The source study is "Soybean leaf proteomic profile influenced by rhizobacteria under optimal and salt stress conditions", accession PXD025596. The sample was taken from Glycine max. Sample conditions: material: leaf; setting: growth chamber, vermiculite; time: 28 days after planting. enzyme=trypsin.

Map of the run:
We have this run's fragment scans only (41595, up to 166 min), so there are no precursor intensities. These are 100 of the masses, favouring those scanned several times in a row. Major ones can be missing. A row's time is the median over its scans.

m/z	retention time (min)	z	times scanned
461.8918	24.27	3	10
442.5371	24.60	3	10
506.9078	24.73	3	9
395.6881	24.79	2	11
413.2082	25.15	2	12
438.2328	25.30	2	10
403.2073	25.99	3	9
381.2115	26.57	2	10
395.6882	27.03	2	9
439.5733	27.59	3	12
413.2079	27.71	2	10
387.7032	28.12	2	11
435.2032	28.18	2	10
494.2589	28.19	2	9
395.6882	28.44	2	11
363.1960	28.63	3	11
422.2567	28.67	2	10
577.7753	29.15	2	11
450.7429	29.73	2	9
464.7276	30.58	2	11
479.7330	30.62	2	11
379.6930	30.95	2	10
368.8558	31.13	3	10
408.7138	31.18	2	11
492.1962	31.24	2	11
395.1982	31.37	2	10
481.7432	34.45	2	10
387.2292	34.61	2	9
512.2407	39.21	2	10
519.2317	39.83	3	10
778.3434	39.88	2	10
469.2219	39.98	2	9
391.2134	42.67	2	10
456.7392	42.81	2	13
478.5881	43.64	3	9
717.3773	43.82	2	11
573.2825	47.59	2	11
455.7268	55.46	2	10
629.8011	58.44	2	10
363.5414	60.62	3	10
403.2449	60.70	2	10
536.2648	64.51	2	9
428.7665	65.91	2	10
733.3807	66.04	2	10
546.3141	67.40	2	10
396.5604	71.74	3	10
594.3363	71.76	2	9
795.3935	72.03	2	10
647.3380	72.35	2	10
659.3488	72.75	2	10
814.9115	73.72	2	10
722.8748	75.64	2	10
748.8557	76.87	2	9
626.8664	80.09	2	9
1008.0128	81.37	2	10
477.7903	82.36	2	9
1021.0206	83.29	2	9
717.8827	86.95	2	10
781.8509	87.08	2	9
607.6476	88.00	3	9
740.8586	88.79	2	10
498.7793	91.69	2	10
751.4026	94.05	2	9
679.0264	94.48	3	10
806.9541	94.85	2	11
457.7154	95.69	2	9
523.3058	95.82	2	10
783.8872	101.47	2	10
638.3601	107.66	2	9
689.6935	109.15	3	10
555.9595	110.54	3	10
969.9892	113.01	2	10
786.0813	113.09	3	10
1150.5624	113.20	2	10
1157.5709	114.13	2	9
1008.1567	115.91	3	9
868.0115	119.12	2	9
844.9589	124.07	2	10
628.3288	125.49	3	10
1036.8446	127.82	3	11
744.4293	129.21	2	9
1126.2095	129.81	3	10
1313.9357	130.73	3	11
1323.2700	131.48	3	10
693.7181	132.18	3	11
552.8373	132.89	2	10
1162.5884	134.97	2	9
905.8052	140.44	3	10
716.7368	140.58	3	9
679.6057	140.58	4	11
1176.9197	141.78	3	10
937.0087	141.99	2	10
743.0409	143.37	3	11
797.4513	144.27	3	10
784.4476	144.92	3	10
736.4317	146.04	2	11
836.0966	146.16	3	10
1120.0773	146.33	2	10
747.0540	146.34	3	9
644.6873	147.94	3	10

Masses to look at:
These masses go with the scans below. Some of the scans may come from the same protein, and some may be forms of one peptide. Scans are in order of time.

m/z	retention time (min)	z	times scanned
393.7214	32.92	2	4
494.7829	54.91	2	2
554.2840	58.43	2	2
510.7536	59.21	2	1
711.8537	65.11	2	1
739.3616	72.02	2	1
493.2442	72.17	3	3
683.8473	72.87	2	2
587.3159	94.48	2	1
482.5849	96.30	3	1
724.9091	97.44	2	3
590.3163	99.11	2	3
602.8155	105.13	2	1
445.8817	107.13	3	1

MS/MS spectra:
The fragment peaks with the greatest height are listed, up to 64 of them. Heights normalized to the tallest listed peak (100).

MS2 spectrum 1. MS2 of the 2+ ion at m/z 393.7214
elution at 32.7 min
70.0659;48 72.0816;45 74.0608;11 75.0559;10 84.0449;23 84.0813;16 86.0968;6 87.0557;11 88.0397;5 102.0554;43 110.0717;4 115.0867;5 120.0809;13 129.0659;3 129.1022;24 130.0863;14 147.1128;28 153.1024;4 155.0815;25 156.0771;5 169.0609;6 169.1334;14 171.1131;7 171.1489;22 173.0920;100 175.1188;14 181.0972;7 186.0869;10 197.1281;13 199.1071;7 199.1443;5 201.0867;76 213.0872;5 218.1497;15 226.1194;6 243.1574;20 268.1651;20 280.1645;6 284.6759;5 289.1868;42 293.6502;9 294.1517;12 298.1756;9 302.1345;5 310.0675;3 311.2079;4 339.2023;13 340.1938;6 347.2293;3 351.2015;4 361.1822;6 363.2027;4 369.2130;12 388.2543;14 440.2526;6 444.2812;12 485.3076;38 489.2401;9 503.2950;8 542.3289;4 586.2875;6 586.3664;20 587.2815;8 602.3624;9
Top candidate: AETPVAAK (secure)
Protein: Phosphoribulokinase (LOC100777515, I1J4L6)
Peak identities: P immonium at 70.0659, V immonium at 72.0816, T immonium at 74.0608, E-H2O immonium at 84.0449, K-NH3 immonium at 84.0813, E immonium at 102.0554, y1-H2O at 129.1022, y1-NH3 at 130.0863, y1 at 147.1128, internal PV-CO at 169.1334, internal VA at 171.1131, a2 at 173.0920, internal TP-H2O at 181.0972, internal PV at 197.1281, internal TP at 199.1071, b2 at 201.0867, y2 at 218.1497, y5 2+ at 243.1574, internal PVA at 268.1651, internal TPV-H2O at 280.1645, y6-H2O 2+ at 284.6759, y3 at 289.1868, internal TPV at 298.1756, b3 at 302.1345, internal PVAA at 339.2023, internal TPVA at 369.2130, y4 at 388.2543, y5 at 485.3076

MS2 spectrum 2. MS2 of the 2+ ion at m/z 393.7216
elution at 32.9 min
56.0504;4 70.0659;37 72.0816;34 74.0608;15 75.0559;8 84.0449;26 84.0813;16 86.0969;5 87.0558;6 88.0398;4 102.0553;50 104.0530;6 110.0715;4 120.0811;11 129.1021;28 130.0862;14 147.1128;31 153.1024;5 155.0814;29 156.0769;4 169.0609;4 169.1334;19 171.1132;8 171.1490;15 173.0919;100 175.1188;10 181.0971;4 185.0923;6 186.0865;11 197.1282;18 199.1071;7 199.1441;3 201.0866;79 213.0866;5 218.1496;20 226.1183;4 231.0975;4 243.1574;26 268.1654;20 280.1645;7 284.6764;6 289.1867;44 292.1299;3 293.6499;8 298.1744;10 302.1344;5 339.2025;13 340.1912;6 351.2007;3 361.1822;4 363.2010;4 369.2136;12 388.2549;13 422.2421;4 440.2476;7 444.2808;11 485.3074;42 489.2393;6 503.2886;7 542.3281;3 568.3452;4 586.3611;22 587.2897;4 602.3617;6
Same precursor as scan 1 and at about the same time. Shared peaks include scan 1's b2, b3, y1, y2, y3, y4, y5 and y5 2+.
Top candidate: AETPVAAK (secure)
Protein: Phosphoribulokinase (LOC100777515, I1J4L6)
Peak identities: P immonium at 70.0659, V immonium at 72.0816, T immonium at 74.0608, E-H2O immonium at 84.0449, K-NH3 immonium at 84.0813, E immonium at 102.0553, y1-H2O at 129.1021, y1-NH3 at 130.0862, y1 at 147.1128, internal PV-CO at 169.1334, internal VA at 171.1132, a2 at 173.0919, internal TP-H2O at 181.0971, internal PV at 197.1282, internal TP at 199.1071, b2 at 201.0866, internal ET-H2O at 213.0866, y2 at 218.1496, internal ET at 231.0975, y5 2+ at 243.1574, internal PVA at 268.1654, internal TPV-H2O at 280.1645, y6-H2O 2+ at 284.6764, y3 at 289.1867, internal TPV at 298.1744, b3 at 302.1344, internal PVAA at 339.2025, internal TPVA at 369.2136, y4 at 388.2549, y5 at 485.3074, y6-H2O at 568.3452, y6 at 586.3611

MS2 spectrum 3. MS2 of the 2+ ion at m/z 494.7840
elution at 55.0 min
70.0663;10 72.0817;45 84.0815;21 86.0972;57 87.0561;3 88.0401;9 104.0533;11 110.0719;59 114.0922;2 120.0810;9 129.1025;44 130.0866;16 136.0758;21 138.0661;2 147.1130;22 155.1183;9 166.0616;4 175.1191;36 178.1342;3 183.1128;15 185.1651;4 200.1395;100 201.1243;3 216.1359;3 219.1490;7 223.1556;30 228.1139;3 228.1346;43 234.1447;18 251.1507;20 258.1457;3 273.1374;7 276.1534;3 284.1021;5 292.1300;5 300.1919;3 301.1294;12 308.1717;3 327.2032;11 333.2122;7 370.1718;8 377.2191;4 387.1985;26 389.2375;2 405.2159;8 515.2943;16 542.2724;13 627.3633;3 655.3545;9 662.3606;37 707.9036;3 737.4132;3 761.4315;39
Top candidate: NIVFKPDR (probable)
Protein: Cyanobacterial aminoacyl-tRNA synthetase CAAD domain-containing protein (LOC100306403, I1KHN6)
Peak identities: P immonium at 70.0663, V immonium at 72.0817, K-NH3 immonium at 84.0815, L/I immonium at 86.0972, a1 at 87.0561, D immonium at 88.0401, F immonium at 120.0810, y1 at 175.1191, a2 at 200.1395, b2 at 228.1346, b3 at 327.2032, y3-NH3 at 370.1718, y3 at 387.1985, y4 at 515.2943, y5 at 662.3606, y6 at 761.4315

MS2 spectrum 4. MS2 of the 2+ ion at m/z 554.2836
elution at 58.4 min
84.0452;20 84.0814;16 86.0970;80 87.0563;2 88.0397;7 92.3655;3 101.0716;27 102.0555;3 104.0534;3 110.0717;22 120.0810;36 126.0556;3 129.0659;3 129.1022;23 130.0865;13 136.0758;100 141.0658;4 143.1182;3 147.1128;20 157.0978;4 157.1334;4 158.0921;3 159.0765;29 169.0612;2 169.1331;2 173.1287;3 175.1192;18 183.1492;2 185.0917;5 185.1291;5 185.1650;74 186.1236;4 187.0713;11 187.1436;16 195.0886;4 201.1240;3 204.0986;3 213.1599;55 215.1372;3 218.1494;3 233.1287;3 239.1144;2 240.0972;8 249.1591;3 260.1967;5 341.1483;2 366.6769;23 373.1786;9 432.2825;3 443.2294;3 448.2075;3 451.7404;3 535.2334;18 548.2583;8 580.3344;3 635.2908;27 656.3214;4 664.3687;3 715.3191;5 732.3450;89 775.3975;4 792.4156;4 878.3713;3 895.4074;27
Top candidate: VLYPSC[+57.0215]NVR (secure)
Protein: Cysteine-rich receptor-like protein kinase (CRK5, A0A0R4J2L4)
Peak identities: L/I immonium at 86.0970, N immonium at 87.0563, Y immonium at 136.0758, internal PS-CO at 157.0978, y1-NH3 at 158.0921, y1 at 175.1192, internal PS at 185.0917, a2 at 185.1650, b2 at 213.1599, y6 2+ at 366.6769, y7 2+ at 448.2075, y4 at 548.2583, y5 at 635.2908, y6-NH3 at 715.3191, y6 at 732.3450, y7-NH3 at 878.3713, y7 at 895.4074

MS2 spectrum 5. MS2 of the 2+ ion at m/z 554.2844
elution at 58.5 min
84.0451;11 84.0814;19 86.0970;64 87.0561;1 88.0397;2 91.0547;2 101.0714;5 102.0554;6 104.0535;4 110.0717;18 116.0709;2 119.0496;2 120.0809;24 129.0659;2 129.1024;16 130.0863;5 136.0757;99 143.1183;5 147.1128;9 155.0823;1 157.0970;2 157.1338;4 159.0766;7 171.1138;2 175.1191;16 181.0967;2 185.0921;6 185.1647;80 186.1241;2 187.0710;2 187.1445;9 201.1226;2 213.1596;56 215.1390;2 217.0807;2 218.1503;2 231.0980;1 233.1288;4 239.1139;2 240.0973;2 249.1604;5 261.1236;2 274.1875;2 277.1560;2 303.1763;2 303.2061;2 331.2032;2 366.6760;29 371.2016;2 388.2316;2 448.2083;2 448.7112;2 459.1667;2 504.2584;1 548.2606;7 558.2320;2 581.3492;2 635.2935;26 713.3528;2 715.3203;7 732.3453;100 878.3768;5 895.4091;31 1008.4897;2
The same precursor as scan 4 and at about the same time. The peaks in common include that scan's b2, y1, y4, y5, y6, y6 2+, y7 and y7 2+.
Top candidate: VLYPSC[+57.0215]NVR (secure)
Protein: Cysteine-rich receptor-like protein kinase (CRK5, A0A0R4J2L4)
Peak identities: L/I immonium at 86.0970, N immonium at 87.0561, Y immonium at 136.0757, internal PS-CO at 157.0970, y1 at 175.1191, internal PS at 185.0921, a2 at 185.1647, b2 at 213.1596, internal YP-CO at 233.1288, internal LY-CO at 249.1604, internal YP at 261.1236, y2 at 274.1875, internal LY at 277.1560, y6 2+ at 366.6760, y3-NH3 at 371.2016, y3 at 388.2316, y7 2+ at 448.2083, y7 2+ isotope at 448.7112, internal PSC[+57.0215]N at 459.1667, y4 at 548.2606, internal PSC[+57.0215]NV at 558.2320, y5 at 635.2935, y6-NH3 at 715.3203, y6 at 732.3453, y7-NH3 at 878.3768, y7 at 895.4091, y8 at 1008.4897

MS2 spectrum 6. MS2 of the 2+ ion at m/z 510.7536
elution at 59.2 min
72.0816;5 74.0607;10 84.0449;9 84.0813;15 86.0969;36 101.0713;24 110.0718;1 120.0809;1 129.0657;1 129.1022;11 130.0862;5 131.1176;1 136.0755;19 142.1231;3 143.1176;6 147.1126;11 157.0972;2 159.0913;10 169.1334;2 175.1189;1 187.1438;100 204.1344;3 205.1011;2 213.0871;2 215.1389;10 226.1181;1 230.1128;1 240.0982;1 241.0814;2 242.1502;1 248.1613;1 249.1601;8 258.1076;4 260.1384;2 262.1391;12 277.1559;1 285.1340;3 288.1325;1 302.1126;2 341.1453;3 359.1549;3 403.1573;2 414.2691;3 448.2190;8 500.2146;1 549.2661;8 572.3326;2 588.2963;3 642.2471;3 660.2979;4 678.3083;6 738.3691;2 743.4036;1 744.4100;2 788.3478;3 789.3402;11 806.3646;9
Top candidate: TLQETWDK (secure)
Protein: Cyanobacterial aminoacyl-tRNA synthetase CAAD domain-containing protein (LOC100306403, I1KHN6)
Peak identities: a1 at 74.0607, E-H2O immonium at 84.0449, K-NH3 immonium at 84.0813, L/I immonium at 86.0969, Q immonium at 101.0713, y1-H2O at 129.1022, y1-NH3 at 130.0862, y1 at 147.1126, W immonium at 159.0913, a2 at 187.1438, b2 at 215.1389, internal QE-CO at 230.1128, internal QE-H2O at 240.0982, internal LQ at 242.1502, internal QE at 258.1076, internal TW-CO at 260.1384, y2 at 262.1391, internal TW at 288.1325, internal WD at 302.1126, internal QET-H2O at 341.1453, internal QET at 359.1549, internal TWD at 403.1573, y3 at 448.2190, y4 at 549.2661, y5-H2O at 660.2979, y5 at 678.3083, y6-NH3 at 789.3402, y6 at 806.3646

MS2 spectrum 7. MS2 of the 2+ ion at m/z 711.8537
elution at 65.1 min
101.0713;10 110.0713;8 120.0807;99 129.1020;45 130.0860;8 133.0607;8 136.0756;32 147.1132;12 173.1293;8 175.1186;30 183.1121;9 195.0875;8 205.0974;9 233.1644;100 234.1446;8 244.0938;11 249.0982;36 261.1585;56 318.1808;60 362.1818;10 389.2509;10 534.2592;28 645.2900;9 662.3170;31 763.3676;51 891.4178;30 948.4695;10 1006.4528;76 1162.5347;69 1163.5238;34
Top candidate: IFGVDQTQGNTSR (secure)
Protein: Cysteine-rich receptor-like protein kinase (CRK5, A0A0R4J2L4)
Peak identities: Q immonium at 101.0713, F immonium at 120.0807, y1 at 175.1186, internal FG at 205.0974, a2 at 233.1644, internal DQ at 244.0938, b2 at 261.1585, b3 at 318.1808, y5 at 534.2592, y6-NH3 at 645.2900, y6 at 662.3170, y7 at 763.3676, y8 at 891.4178, y9 at 1006.4528, y11 at 1162.5347

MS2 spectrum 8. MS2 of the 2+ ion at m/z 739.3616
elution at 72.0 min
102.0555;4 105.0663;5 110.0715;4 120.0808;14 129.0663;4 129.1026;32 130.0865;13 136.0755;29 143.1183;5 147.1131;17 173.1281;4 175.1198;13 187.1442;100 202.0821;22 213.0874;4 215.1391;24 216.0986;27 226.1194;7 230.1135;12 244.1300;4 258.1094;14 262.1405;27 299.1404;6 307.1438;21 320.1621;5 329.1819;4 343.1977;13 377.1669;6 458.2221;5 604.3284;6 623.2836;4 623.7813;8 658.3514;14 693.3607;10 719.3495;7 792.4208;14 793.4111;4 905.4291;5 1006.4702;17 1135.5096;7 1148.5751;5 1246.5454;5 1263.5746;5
Against scan 6, the neutral mass is about 457.22 Da heavier. The peaks in common include that scan's b2, y1 and y2. Moved by the same mass: scan 6's y3 to 905.4291 (y7 here), y4 to 1006.4702 (y8 here), y5 to 1135.5096 (y9 here), y6 to 1263.5746 (y10 here).
Top candidate: TLQETWDKVDDK (secure)
Protein: Cyanobacterial aminoacyl-tRNA synthetase CAAD domain-containing protein (LOC100306403, I1KHN6)
Peak identities: E immonium at 102.0555, y1-H2O at 129.1026, y1-NH3 at 130.0865, y1 at 147.1131, a2 at 187.1442, b2 at 215.1391, internal QE-CO at 230.1135, y2-H2O at 244.1300, internal QE at 258.1094, y2 at 262.1405, b3 at 343.1977, y3 at 377.1669, y4-H2O at 458.2221, y5 at 604.3284, y10-H2O 2+ at 623.2836, y10-NH3 2+ at 623.7813, y6 at 719.3495, y7 at 905.4291, y8 at 1006.4702, y9 at 1135.5096, y10-NH3 at 1246.5454, y10 at 1263.5746

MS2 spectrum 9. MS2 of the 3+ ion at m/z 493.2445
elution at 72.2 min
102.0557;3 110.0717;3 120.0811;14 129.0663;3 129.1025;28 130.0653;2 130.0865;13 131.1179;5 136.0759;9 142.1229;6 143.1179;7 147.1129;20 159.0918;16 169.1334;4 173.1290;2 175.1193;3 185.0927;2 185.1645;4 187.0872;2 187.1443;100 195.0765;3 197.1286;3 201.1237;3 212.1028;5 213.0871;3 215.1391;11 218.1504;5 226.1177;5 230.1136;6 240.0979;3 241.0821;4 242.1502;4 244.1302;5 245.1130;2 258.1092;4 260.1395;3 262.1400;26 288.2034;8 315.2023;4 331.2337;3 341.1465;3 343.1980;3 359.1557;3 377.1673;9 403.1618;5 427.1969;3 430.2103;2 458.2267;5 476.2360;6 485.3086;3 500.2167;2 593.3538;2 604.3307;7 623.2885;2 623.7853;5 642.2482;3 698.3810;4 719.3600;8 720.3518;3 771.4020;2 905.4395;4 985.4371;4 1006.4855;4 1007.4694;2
Same neutral mass as scan 8, in a different charge state and at about the same time. Shared peaks include that scan's b3, y1, y2, y3, y5, y6, y7 and y8.
Top candidate: TLQETWDKVDDK (secure)
Protein: Cyanobacterial aminoacyl-tRNA synthetase CAAD domain-containing protein (LOC100306403, I1KHN6)
Peak identities: E immonium at 102.0557, y1-H2O at 129.1025, y1-NH3 at 130.0865, y1 at 147.1129, W immonium at 159.0918, a2 at 187.1443, b2-H2O at 197.1286, b2 at 215.1391, internal QE-CO at 230.1136, internal QE-H2O at 240.0979, internal LQ at 242.1502, y2-H2O at 244.1302, y2-NH3 at 245.1130, internal QE at 258.1092, y2 at 262.1400, a3 at 315.2023, b3 at 343.1980, y3-H2O at 359.1557, y3 at 377.1673, internal TWD at 403.1618, internal WDK at 430.2103, y4-H2O at 458.2267, y4 at 476.2360, y5 at 604.3307, y10-H2O 2+ at 623.2885, y10-NH3 2+ at 623.7853, y6 at 719.3600, y7 at 905.4395, y8 at 1006.4855

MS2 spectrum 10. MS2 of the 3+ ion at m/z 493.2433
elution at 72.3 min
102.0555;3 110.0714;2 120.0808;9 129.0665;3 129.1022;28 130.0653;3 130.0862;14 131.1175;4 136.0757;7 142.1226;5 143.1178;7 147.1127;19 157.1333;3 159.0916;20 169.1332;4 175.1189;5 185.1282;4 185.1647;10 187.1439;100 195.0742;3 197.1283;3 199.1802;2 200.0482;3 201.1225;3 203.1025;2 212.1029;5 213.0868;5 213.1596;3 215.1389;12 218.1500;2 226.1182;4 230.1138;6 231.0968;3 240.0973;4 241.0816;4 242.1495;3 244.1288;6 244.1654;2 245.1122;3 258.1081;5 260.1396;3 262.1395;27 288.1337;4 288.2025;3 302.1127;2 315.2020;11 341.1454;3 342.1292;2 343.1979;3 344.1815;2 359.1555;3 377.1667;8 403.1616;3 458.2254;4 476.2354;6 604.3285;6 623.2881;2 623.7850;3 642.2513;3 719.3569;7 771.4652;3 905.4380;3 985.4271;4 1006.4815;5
Same neutral mass as scan 8, in a different charge state and at about the same time. The peaks in common include scan 8's b3, y1, y2, y3, y5, y6, y7 and y8.
Top candidate: TLQETWDKVDDK (secure)
Protein: Cyanobacterial aminoacyl-tRNA synthetase CAAD domain-containing protein (LOC100306403, I1KHN6)
Peak identities: E immonium at 102.0555, y1-H2O at 129.1022, y1-NH3 at 130.0862, y1 at 147.1127, W immonium at 159.0916, a2 at 187.1439, b2-H2O at 197.1283, internal ET-CO at 203.1025, internal ET-H2O at 213.0868, b2 at 215.1389, internal QE-CO at 230.1138, internal ET at 231.0968, internal QE-H2O at 240.0973, internal LQ at 242.1495, y2-H2O at 244.1288, y2-NH3 at 245.1122, internal QE at 258.1081, internal TW-CO at 260.1396, y2 at 262.1395, internal TW at 288.1337, internal WD at 302.1127, a3 at 315.2020, b3 at 343.1979, y3-H2O at 359.1555, y3 at 377.1667, internal TWD at 403.1616, y4-H2O at 458.2254, y4 at 476.2354, y5 at 604.3285, y10-H2O 2+ at 623.2881, y10-NH3 2+ at 623.7850, y6 at 719.3569, y7 at 905.4380, y8 at 1006.4815

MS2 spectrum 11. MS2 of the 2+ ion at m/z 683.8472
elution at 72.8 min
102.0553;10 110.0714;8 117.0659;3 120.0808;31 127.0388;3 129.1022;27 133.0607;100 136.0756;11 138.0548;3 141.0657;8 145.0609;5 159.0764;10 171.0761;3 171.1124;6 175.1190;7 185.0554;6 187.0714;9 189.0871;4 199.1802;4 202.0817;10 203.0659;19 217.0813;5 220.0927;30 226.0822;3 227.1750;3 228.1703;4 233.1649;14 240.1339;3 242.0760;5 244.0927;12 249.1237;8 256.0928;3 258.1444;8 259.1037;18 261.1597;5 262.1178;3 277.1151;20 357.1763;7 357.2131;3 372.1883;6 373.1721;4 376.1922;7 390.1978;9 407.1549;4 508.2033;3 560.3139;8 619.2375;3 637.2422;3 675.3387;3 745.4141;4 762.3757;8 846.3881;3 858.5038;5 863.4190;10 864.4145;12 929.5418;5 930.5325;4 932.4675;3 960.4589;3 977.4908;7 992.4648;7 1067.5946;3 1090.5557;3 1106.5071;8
Top candidate: VKETYNEILGSN (secure)
Protein: Cyanobacterial aminoacyl-tRNA synthetase CAAD domain-containing protein (LOC100306403, I1KHN6)
Peak identities: E immonium at 102.0553, internal GS-CO at 117.0659, y1 at 133.0607, Y immonium at 136.0756, internal GS at 145.0609, internal LG at 171.1124, internal IL-CO at 199.1802, y2-H2O at 202.0817, y2-NH3 at 203.0659, y2 at 220.0927, internal NE-H2O at 226.0822, internal IL at 227.1750, b2 at 228.1703, internal KE-H2O at 240.1339, internal NE at 244.0927, internal KE at 258.1444, y3-H2O at 259.1037, y3 at 277.1151, internal NEI at 357.1763, b3 at 357.2131, y4-H2O at 372.1883, y4-NH3 at 373.1721, y4 at 390.1978, internal YNE at 407.1549, internal ETYN at 508.2033, prec-NH3 2+ at 675.3387, b7 at 864.4145, b8-NH3 at 960.4589, b8 at 977.4908, y9-H2O at 992.4648
Another precursor seems to contribute: LFNETSDALGGSR, charge 2, m/z 683.83; its peaks: y1 at 175.1190, b2 at 261.1597, y4 at 376.1922, y6 at 560.3139, y8 at 762.3757, y9 at 863.4190, y11 at 1106.5071

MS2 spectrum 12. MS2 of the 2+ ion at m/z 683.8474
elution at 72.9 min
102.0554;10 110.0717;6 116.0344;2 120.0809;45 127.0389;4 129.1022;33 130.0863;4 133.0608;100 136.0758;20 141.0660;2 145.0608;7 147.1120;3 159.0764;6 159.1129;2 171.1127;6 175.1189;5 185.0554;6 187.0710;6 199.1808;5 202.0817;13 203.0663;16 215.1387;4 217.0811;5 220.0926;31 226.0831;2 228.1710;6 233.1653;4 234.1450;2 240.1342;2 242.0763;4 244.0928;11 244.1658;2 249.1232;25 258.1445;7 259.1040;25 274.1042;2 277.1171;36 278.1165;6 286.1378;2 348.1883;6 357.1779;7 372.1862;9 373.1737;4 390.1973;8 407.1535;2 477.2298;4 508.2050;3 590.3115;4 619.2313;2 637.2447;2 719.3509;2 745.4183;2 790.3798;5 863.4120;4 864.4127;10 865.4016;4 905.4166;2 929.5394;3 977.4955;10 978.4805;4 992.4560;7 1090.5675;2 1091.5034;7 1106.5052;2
The same precursor as scan 11 and at about the same time. Shared peaks include that scan's b2, b7, b8, y1, y2, y3 and y4.
Top candidate: VKETYNEILGSN (secure)
Protein: Cyanobacterial aminoacyl-tRNA synthetase CAAD domain-containing protein (LOC100306403, I1KHN6)
Peak identities: E immonium at 102.0554, y1-NH3 at 116.0344, y1 at 133.0608, Y immonium at 136.0758, internal GS at 145.0608, internal LG at 171.1127, y2-H2O at 202.0817, y2-NH3 at 203.0663, y2 at 220.0926, internal NE-H2O at 226.0831, b2 at 228.1710, internal KE-H2O at 240.1342, internal NE at 244.0928, internal KE at 258.1445, y3-H2O at 259.1040, y3 at 277.1171, internal NEI at 357.1779, y4-H2O at 372.1862, y4-NH3 at 373.1737, y4 at 390.1973, internal YNE at 407.1535, internal ETYN at 508.2050, b7 at 864.4127, b8 at 977.4955, y9-H2O at 992.4560, b9 at 1090.5675

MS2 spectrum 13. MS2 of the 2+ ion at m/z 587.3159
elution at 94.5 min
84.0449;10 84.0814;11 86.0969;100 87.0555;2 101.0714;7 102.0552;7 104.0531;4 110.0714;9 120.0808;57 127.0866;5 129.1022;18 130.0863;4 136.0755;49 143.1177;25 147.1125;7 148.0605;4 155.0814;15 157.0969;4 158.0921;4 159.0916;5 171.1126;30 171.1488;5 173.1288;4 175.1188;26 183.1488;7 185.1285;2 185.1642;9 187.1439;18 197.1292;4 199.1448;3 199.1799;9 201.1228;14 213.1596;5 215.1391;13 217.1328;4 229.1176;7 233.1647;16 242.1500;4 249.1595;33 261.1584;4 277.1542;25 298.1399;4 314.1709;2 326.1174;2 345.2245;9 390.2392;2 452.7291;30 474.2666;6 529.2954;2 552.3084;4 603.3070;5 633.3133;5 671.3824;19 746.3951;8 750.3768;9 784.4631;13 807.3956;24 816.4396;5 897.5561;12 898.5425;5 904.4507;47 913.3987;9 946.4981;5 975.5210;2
Top candidate: GLVPGFEEGIR (secure)
Protein: peptidylprolyl isomerase (LOC100305486, I1JMS9)
Peak identities: E-H2O immonium at 84.0449, L/I immonium at 86.0969, E immonium at 102.0552, F immonium at 120.0808, internal PG-CO at 127.0866, a2 at 143.1177, internal PG at 155.0814, y1-NH3 at 158.0921, b2 at 171.1126, y1 at 175.1188, internal LV-CO at 185.1642, internal VP at 197.1292, internal LV at 213.1596, y3 at 345.2245, y8 2+ at 452.7291, y4 at 474.2666, y5 at 603.3070, y6 at 750.3768, y7 at 807.3956, y8 at 904.4507
Another precursor seems to contribute: LYLINSPVVR, charge 2, m/z 587.35; its peaks: b2 at 277.1542, b3 at 390.2392, y6 at 671.3824, y7 at 784.4631, y8 at 897.5561

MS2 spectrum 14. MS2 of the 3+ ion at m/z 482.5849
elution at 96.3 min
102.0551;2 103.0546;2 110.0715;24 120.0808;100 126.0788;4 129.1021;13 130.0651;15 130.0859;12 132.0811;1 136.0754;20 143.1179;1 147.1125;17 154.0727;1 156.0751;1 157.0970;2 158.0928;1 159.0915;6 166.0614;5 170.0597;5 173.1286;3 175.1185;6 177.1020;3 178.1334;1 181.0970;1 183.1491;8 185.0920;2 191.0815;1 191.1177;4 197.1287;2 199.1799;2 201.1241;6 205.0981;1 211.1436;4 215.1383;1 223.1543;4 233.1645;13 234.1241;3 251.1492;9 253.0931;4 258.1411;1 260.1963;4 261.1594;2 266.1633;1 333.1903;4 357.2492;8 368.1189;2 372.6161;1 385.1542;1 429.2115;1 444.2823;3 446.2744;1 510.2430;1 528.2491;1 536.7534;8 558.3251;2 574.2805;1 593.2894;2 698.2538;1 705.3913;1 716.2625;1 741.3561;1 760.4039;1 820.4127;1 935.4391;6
Top candidate: FLLHDDFNSPIK (secure)
Protein: Phosphoinositide phospholipase C (LOC100786997, K7MPJ5)
Peak identities: H immonium at 110.0715, F immonium at 120.0808, y1-H2O at 129.1021, y1-NH3 at 130.0859, y1 at 147.1125, internal SP-CO at 157.0970, internal PI-CO at 183.1491, internal SP at 185.0920, internal PI at 211.1436, internal LH-CO at 223.1543, a2 at 233.1645, internal LH at 251.1492, internal HD at 253.0931, y2 at 260.1963, b2 at 261.1594, y3 at 357.2492, internal HDD at 368.1189, y4 at 444.2823, y9-NH3 2+ at 528.2491, y9 2+ at 536.7534, y5 at 558.3251, y10 2+ at 593.2894, y6 at 705.3913, b6 at 741.3561, y7 at 820.4127, y8 at 935.4391

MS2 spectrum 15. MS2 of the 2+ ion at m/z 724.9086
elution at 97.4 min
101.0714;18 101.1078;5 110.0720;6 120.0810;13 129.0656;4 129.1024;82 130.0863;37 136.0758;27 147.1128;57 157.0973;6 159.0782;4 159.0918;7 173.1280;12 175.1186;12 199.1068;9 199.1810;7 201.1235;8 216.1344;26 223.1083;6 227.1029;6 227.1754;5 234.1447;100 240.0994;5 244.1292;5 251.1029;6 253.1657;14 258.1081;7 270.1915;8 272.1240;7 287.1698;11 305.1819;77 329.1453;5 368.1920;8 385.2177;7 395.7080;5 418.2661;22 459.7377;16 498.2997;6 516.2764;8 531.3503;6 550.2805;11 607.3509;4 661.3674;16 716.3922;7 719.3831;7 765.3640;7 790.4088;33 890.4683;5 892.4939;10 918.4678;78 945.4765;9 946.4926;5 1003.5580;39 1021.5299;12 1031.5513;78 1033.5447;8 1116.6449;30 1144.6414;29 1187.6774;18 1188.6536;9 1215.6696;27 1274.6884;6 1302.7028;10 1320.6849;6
Top candidate: IRDLYEQLIASK (secure)
Protein: Phosphoribulokinase (LOC100777515, I1J4L6)
Peak identities: Q immonium at 101.0714, K immonium at 101.1078, y1-H2O at 129.1024, y1-NH3 at 130.0863, Y immonium at 136.0758, y1 at 147.1128, internal AS at 159.0782, internal LI-CO at 199.1810, y2-H2O at 216.1344, internal LI at 227.1754, y2 at 234.1447, internal EQ-H2O at 240.0994, b2-NH3 at 253.1657, internal EQ at 258.1081, b2 at 270.1915, y3-H2O at 287.1698, y3 at 305.1819, b3-NH3 at 368.1920, b3 at 385.2177, b6 2+ at 395.7080, y4 at 418.2661, b7 2+ at 459.7377, b4 at 498.2997, b8 2+ at 516.2764, y5 at 531.3503, b5 at 661.3674, prec-NH3 2+ at 716.3922, b6 at 790.4088, a7 at 890.4683, b7 at 918.4678, a8 at 1003.5580, b8 at 1031.5513, a9 at 1116.6449, b9 at 1144.6414, a10 at 1187.6774, b10 at 1215.6696, b11 at 1302.7028

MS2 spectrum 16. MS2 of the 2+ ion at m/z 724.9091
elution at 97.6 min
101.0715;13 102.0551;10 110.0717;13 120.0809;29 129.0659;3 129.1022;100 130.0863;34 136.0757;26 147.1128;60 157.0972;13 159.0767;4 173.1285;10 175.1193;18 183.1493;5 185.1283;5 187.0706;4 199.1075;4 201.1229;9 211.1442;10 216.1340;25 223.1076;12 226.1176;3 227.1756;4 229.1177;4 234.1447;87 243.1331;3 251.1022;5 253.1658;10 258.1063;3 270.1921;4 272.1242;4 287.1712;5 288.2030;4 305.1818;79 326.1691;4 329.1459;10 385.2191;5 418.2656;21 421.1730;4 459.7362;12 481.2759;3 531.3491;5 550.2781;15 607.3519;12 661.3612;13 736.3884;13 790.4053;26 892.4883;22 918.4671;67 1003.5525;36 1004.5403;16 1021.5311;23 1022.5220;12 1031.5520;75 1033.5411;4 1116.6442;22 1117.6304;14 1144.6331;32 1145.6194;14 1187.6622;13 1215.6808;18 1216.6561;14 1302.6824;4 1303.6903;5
Same precursor as scan 15 and at about the same time. The peaks in common include that scan's b8, b9, b10, y1, y2, y3, y4 and y5.
Top candidate: IRDLYEQLIASK (secure)
Protein: Phosphoribulokinase (LOC100777515, I1J4L6)
Peak identities: Q immonium at 101.0715, E immonium at 102.0551, y1-H2O at 129.1022, y1-NH3 at 130.0863, Y immonium at 136.0757, y1 at 147.1128, internal AS at 159.0767, internal IA at 185.1283, internal DL-CO at 201.1229, y2-H2O at 216.1340, internal LI at 227.1756, internal DL at 229.1177, y2 at 234.1447, b2-NH3 at 253.1658, internal EQ at 258.1063, b2 at 270.1921, y3-H2O at 287.1712, y3 at 305.1818, b3 at 385.2191, y4 at 418.2656, internal YEQ at 421.1730, b7 2+ at 459.7362, b4-NH3 at 481.2759, y5 at 531.3491, b5 at 661.3612, b6 at 790.4053, b7 at 918.4671, a8 at 1003.5525, b8 at 1031.5520, a9 at 1116.6442, b9 at 1144.6331, b10 at 1215.6808

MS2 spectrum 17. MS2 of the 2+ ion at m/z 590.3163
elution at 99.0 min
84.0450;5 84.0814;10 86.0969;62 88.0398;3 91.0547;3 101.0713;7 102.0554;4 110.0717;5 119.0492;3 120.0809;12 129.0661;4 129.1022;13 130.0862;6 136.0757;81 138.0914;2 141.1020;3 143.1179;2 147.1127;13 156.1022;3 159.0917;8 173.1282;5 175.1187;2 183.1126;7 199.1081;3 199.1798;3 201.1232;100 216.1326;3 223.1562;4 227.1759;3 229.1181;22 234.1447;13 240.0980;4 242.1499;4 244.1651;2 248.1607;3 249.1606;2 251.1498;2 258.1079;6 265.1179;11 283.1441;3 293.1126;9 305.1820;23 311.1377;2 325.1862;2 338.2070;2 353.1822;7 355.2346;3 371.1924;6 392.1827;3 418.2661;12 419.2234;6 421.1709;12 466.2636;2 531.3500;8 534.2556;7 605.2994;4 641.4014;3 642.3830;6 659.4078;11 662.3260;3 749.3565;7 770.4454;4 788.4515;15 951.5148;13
Against scan 15, this peptide measures about 269.18 Da lighter. Shared peaks include that scan's y1, y2, y3, y4 and y5. Shifted by that mass: that scan's b4 to 229.1181 (b2 here), b5 to 392.1827 (b3 here).
Top candidate: DLYEQLIASK (secure)
Protein: Phosphoribulokinase (LOC100777515, I1J4L6)
Peak identities: E-H2O immonium at 84.0450, K-NH3 immonium at 84.0814, L/I immonium at 86.0969, a1 at 88.0398, Q immonium at 101.0713, E immonium at 102.0554, y1-H2O at 129.1022, y1-NH3 at 130.0862, Y immonium at 136.0757, y1 at 147.1127, internal LI-CO at 199.1798, a2 at 201.1232, y2-H2O at 216.1326, internal LI at 227.1759, b2 at 229.1181, y2 at 234.1447, internal EQ-H2O at 240.0980, internal QL at 242.1499, internal EQ at 258.1079, internal YE-CO at 265.1179, internal YE at 293.1126, y3 at 305.1820, internal EQL-H2O at 353.1822, internal QLI at 355.2346, internal EQL at 371.1924, b3 at 392.1827, y4 at 418.2661, internal YEQ at 421.1709, y5 at 531.3500, internal LYEQ at 534.2556, y6-H2O at 641.4014, y6-NH3 at 642.3830, y6 at 659.4078, y7-H2O at 770.4454, y7 at 788.4515, y8 at 951.5148

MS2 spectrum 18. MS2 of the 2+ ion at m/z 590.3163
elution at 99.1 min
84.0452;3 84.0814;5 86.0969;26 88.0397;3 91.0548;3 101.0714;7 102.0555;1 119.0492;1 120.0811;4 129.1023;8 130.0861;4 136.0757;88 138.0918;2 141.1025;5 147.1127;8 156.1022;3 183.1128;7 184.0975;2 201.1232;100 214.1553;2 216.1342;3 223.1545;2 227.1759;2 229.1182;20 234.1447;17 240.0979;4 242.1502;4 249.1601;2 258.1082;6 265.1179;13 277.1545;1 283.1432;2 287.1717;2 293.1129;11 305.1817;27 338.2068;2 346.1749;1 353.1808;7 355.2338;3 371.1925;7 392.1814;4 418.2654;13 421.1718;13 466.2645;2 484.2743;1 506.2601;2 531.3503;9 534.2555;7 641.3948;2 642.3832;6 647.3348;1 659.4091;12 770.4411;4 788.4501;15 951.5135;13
Same precursor as scan 17 and at about the same time. Shared peaks include scan 17's y1, y2, y3, y4, y5, y6, y7 and y8.
Top candidate: DLYEQLIASK (secure)
Protein: Phosphoribulokinase (LOC100777515, I1J4L6)
Peak identities: E-H2O immonium at 84.0452, K-NH3 immonium at 84.0814, L/I immonium at 86.0969, a1 at 88.0397, Q immonium at 101.0714, E immonium at 102.0555, y1-H2O at 129.1023, y1-NH3 at 130.0861, Y immonium at 136.0757, y1 at 147.1127, a2 at 201.1232, internal QL-CO at 214.1553, y2-H2O at 216.1342, internal LI at 227.1759, b2 at 229.1182, y2 at 234.1447, internal EQ-H2O at 240.0979, internal QL at 242.1502, internal LY-CO at 249.1601, internal EQ at 258.1082, internal YE-CO at 265.1179, internal LY at 277.1545, y3-H2O at 287.1717, internal YE at 293.1129, y3 at 305.1817, internal EQL-H2O at 353.1808, internal QLI at 355.2338, internal EQL at 371.1925, b3 at 392.1814, y4 at 418.2654, internal YEQ at 421.1718, internal EQLI at 484.2743, y5 at 531.3503, internal LYEQ at 534.2555, y6-H2O at 641.3948, y6-NH3 at 642.3832, y6 at 659.4091, y7-H2O at 770.4411, y7 at 788.4501, y8 at 951.5135

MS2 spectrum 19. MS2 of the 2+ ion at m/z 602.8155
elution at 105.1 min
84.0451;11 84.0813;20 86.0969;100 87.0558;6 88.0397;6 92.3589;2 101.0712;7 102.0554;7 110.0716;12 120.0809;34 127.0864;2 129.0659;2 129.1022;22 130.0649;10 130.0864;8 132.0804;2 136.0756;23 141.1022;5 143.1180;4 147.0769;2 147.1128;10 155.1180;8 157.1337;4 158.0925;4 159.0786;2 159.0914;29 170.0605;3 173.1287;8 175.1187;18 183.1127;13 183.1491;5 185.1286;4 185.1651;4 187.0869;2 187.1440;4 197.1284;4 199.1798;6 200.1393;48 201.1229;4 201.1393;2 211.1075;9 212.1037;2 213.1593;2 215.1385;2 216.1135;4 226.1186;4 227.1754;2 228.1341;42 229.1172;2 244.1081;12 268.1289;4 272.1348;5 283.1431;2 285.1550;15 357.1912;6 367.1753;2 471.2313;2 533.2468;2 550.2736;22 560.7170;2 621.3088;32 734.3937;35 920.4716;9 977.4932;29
Top candidate: NLGWLAGGFNR (secure)
Protein: Rhodanese domain-containing protein (LOC100795945, I1J7F5)
Peak identities: L/I immonium at 86.0969, a1 at 87.0558, internal AG-CO at 101.0712, F immonium at 120.0809, internal AG at 129.0659, internal LA-CO at 157.1337, y1-NH3 at 158.0925, W immonium at 159.0914, y1 at 175.1187, internal LA at 185.1286, a2 at 200.1393, b2-NH3 at 211.1075, internal GW-CO at 216.1135, b2 at 228.1341, internal GW at 244.1081, b3-NH3 at 268.1289, y2-NH3 at 272.1348, b3 at 285.1550, internal LGW at 357.1912, b4 at 471.2313, y5-NH3 at 533.2468, y5 at 550.2736, y6 at 621.3088, y7 at 734.3937, y8 at 920.4716, y9 at 977.4932

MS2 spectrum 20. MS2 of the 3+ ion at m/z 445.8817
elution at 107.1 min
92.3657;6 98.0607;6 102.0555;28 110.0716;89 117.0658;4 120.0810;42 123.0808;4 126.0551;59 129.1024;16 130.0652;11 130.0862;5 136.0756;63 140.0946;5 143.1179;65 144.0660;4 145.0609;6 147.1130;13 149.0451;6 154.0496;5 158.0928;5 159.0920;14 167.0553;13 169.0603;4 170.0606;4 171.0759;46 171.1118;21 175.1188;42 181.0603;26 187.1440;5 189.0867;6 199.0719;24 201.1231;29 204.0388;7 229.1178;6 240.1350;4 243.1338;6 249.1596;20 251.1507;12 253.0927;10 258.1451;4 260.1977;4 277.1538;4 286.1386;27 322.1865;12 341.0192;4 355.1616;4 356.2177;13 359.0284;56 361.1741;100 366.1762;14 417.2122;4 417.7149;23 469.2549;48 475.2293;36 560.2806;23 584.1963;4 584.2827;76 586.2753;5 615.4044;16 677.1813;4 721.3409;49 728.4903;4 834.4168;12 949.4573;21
Top candidate: ESGLDLHDFFR (secure)
Protein: Phosphoinositide phospholipase C (LOC100786997, K7MPJ5)
Peak identities: a1 at 102.0555, H immonium at 110.0716, internal SG-CO at 117.0658, F immonium at 120.0810, internal GL-CO at 143.1179, internal SG at 145.0609, y1-NH3 at 158.0928, internal GL at 171.1118, y1 at 175.1188, a2 at 189.0867, b2-H2O at 199.0719, internal LD-CO at 201.1231, internal LD at 229.1178, internal SGL-H2O at 240.1350, internal LH at 251.1507, internal HD at 253.0927, internal SGL at 258.1451, internal GLD at 286.1386, y2 at 322.1865, y5 2+ at 361.1741, internal DLH at 366.1762, y6 2+ at 417.7149, y3 at 469.2549, y7 2+ at 475.2293, y9 2+ at 560.2806, y4 at 584.2827, y5 at 721.3409, y6 at 834.4168, y7 at 949.4573

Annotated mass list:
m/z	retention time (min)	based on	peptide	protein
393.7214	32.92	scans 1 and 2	AETPVAAK	Phosphoribulokinase (I1J4L6)
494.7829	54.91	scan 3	NIVFKPDR	Cyanobacterial aminoacyl-tRNA synthetase CAAD domain-containing protein (I1KHN6)
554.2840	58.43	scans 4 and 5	VLYPSC[+57.0215]NVR	CRK5
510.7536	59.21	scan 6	TLQETWDK	Cyanobacterial aminoacyl-tRNA synthetase CAAD domain-containing protein (I1KHN6)
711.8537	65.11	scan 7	IFGVDQTQGNTSR	CRK5
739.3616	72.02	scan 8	TLQETWDKVDDK	Cyanobacterial aminoacyl-tRNA synthetase CAAD domain-containing protein (I1KHN6)
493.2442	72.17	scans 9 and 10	TLQETWDKVDDK	Cyanobacterial aminoacyl-tRNA synthetase CAAD domain-containing protein (I1KHN6)
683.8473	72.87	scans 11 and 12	VKETYNEILGSN	Cyanobacterial aminoacyl-tRNA synthetase CAAD domain-containing protein (I1KHN6)
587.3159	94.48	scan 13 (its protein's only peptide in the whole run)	GLVPGFEEGIR	peptidylprolyl isomerase (I1JMS9) (rests on one peptide)
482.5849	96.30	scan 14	FLLHDDFNSPIK	Phosphoinositide phospholipase C (K7MPJ5)
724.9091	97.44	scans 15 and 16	IRDLYEQLIASK	Phosphoribulokinase (I1J4L6)
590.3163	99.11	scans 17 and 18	DLYEQLIASK	Phosphoribulokinase (I1J4L6)
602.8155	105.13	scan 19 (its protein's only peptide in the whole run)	NLGWLAGGFNR	Rhodanese domain-containing protein (I1J7F5) (rests on one peptide)
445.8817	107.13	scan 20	ESGLDLHDFFR	Phosphoinositide phospholipase C (K7MPJ5)

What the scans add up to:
- Scans 1, 2, 15, 16, 17 and 18: 3 peptides of Phosphoribulokinase (LOC100777515, I1J4L6). These scans cover residues 387-406 of its 407 residues.
- Scans 3, 6, 8, 9, 10, 11 and 12: 4 peptides of Cyanobacterial aminoacyl-tRNA synthetase CAAD domain-containing protein (LOC100306403, I1KHN6). These scans cover residues 83-94, 143-150 and 157-168 of its 168 residues.
- Scans 4, 5 and 7: 2 peptides of Cysteine-rich receptor-like protein kinase (CRK5, A0A0R4J2L4). These scans cover residues 235-243 and 497-509 of its 669 residues.
- Scans 14 and 20: 2 peptides of Phosphoinositide phospholipase C (LOC100786997, K7MPJ5). These scans cover residues 77-99 of its 557 residues.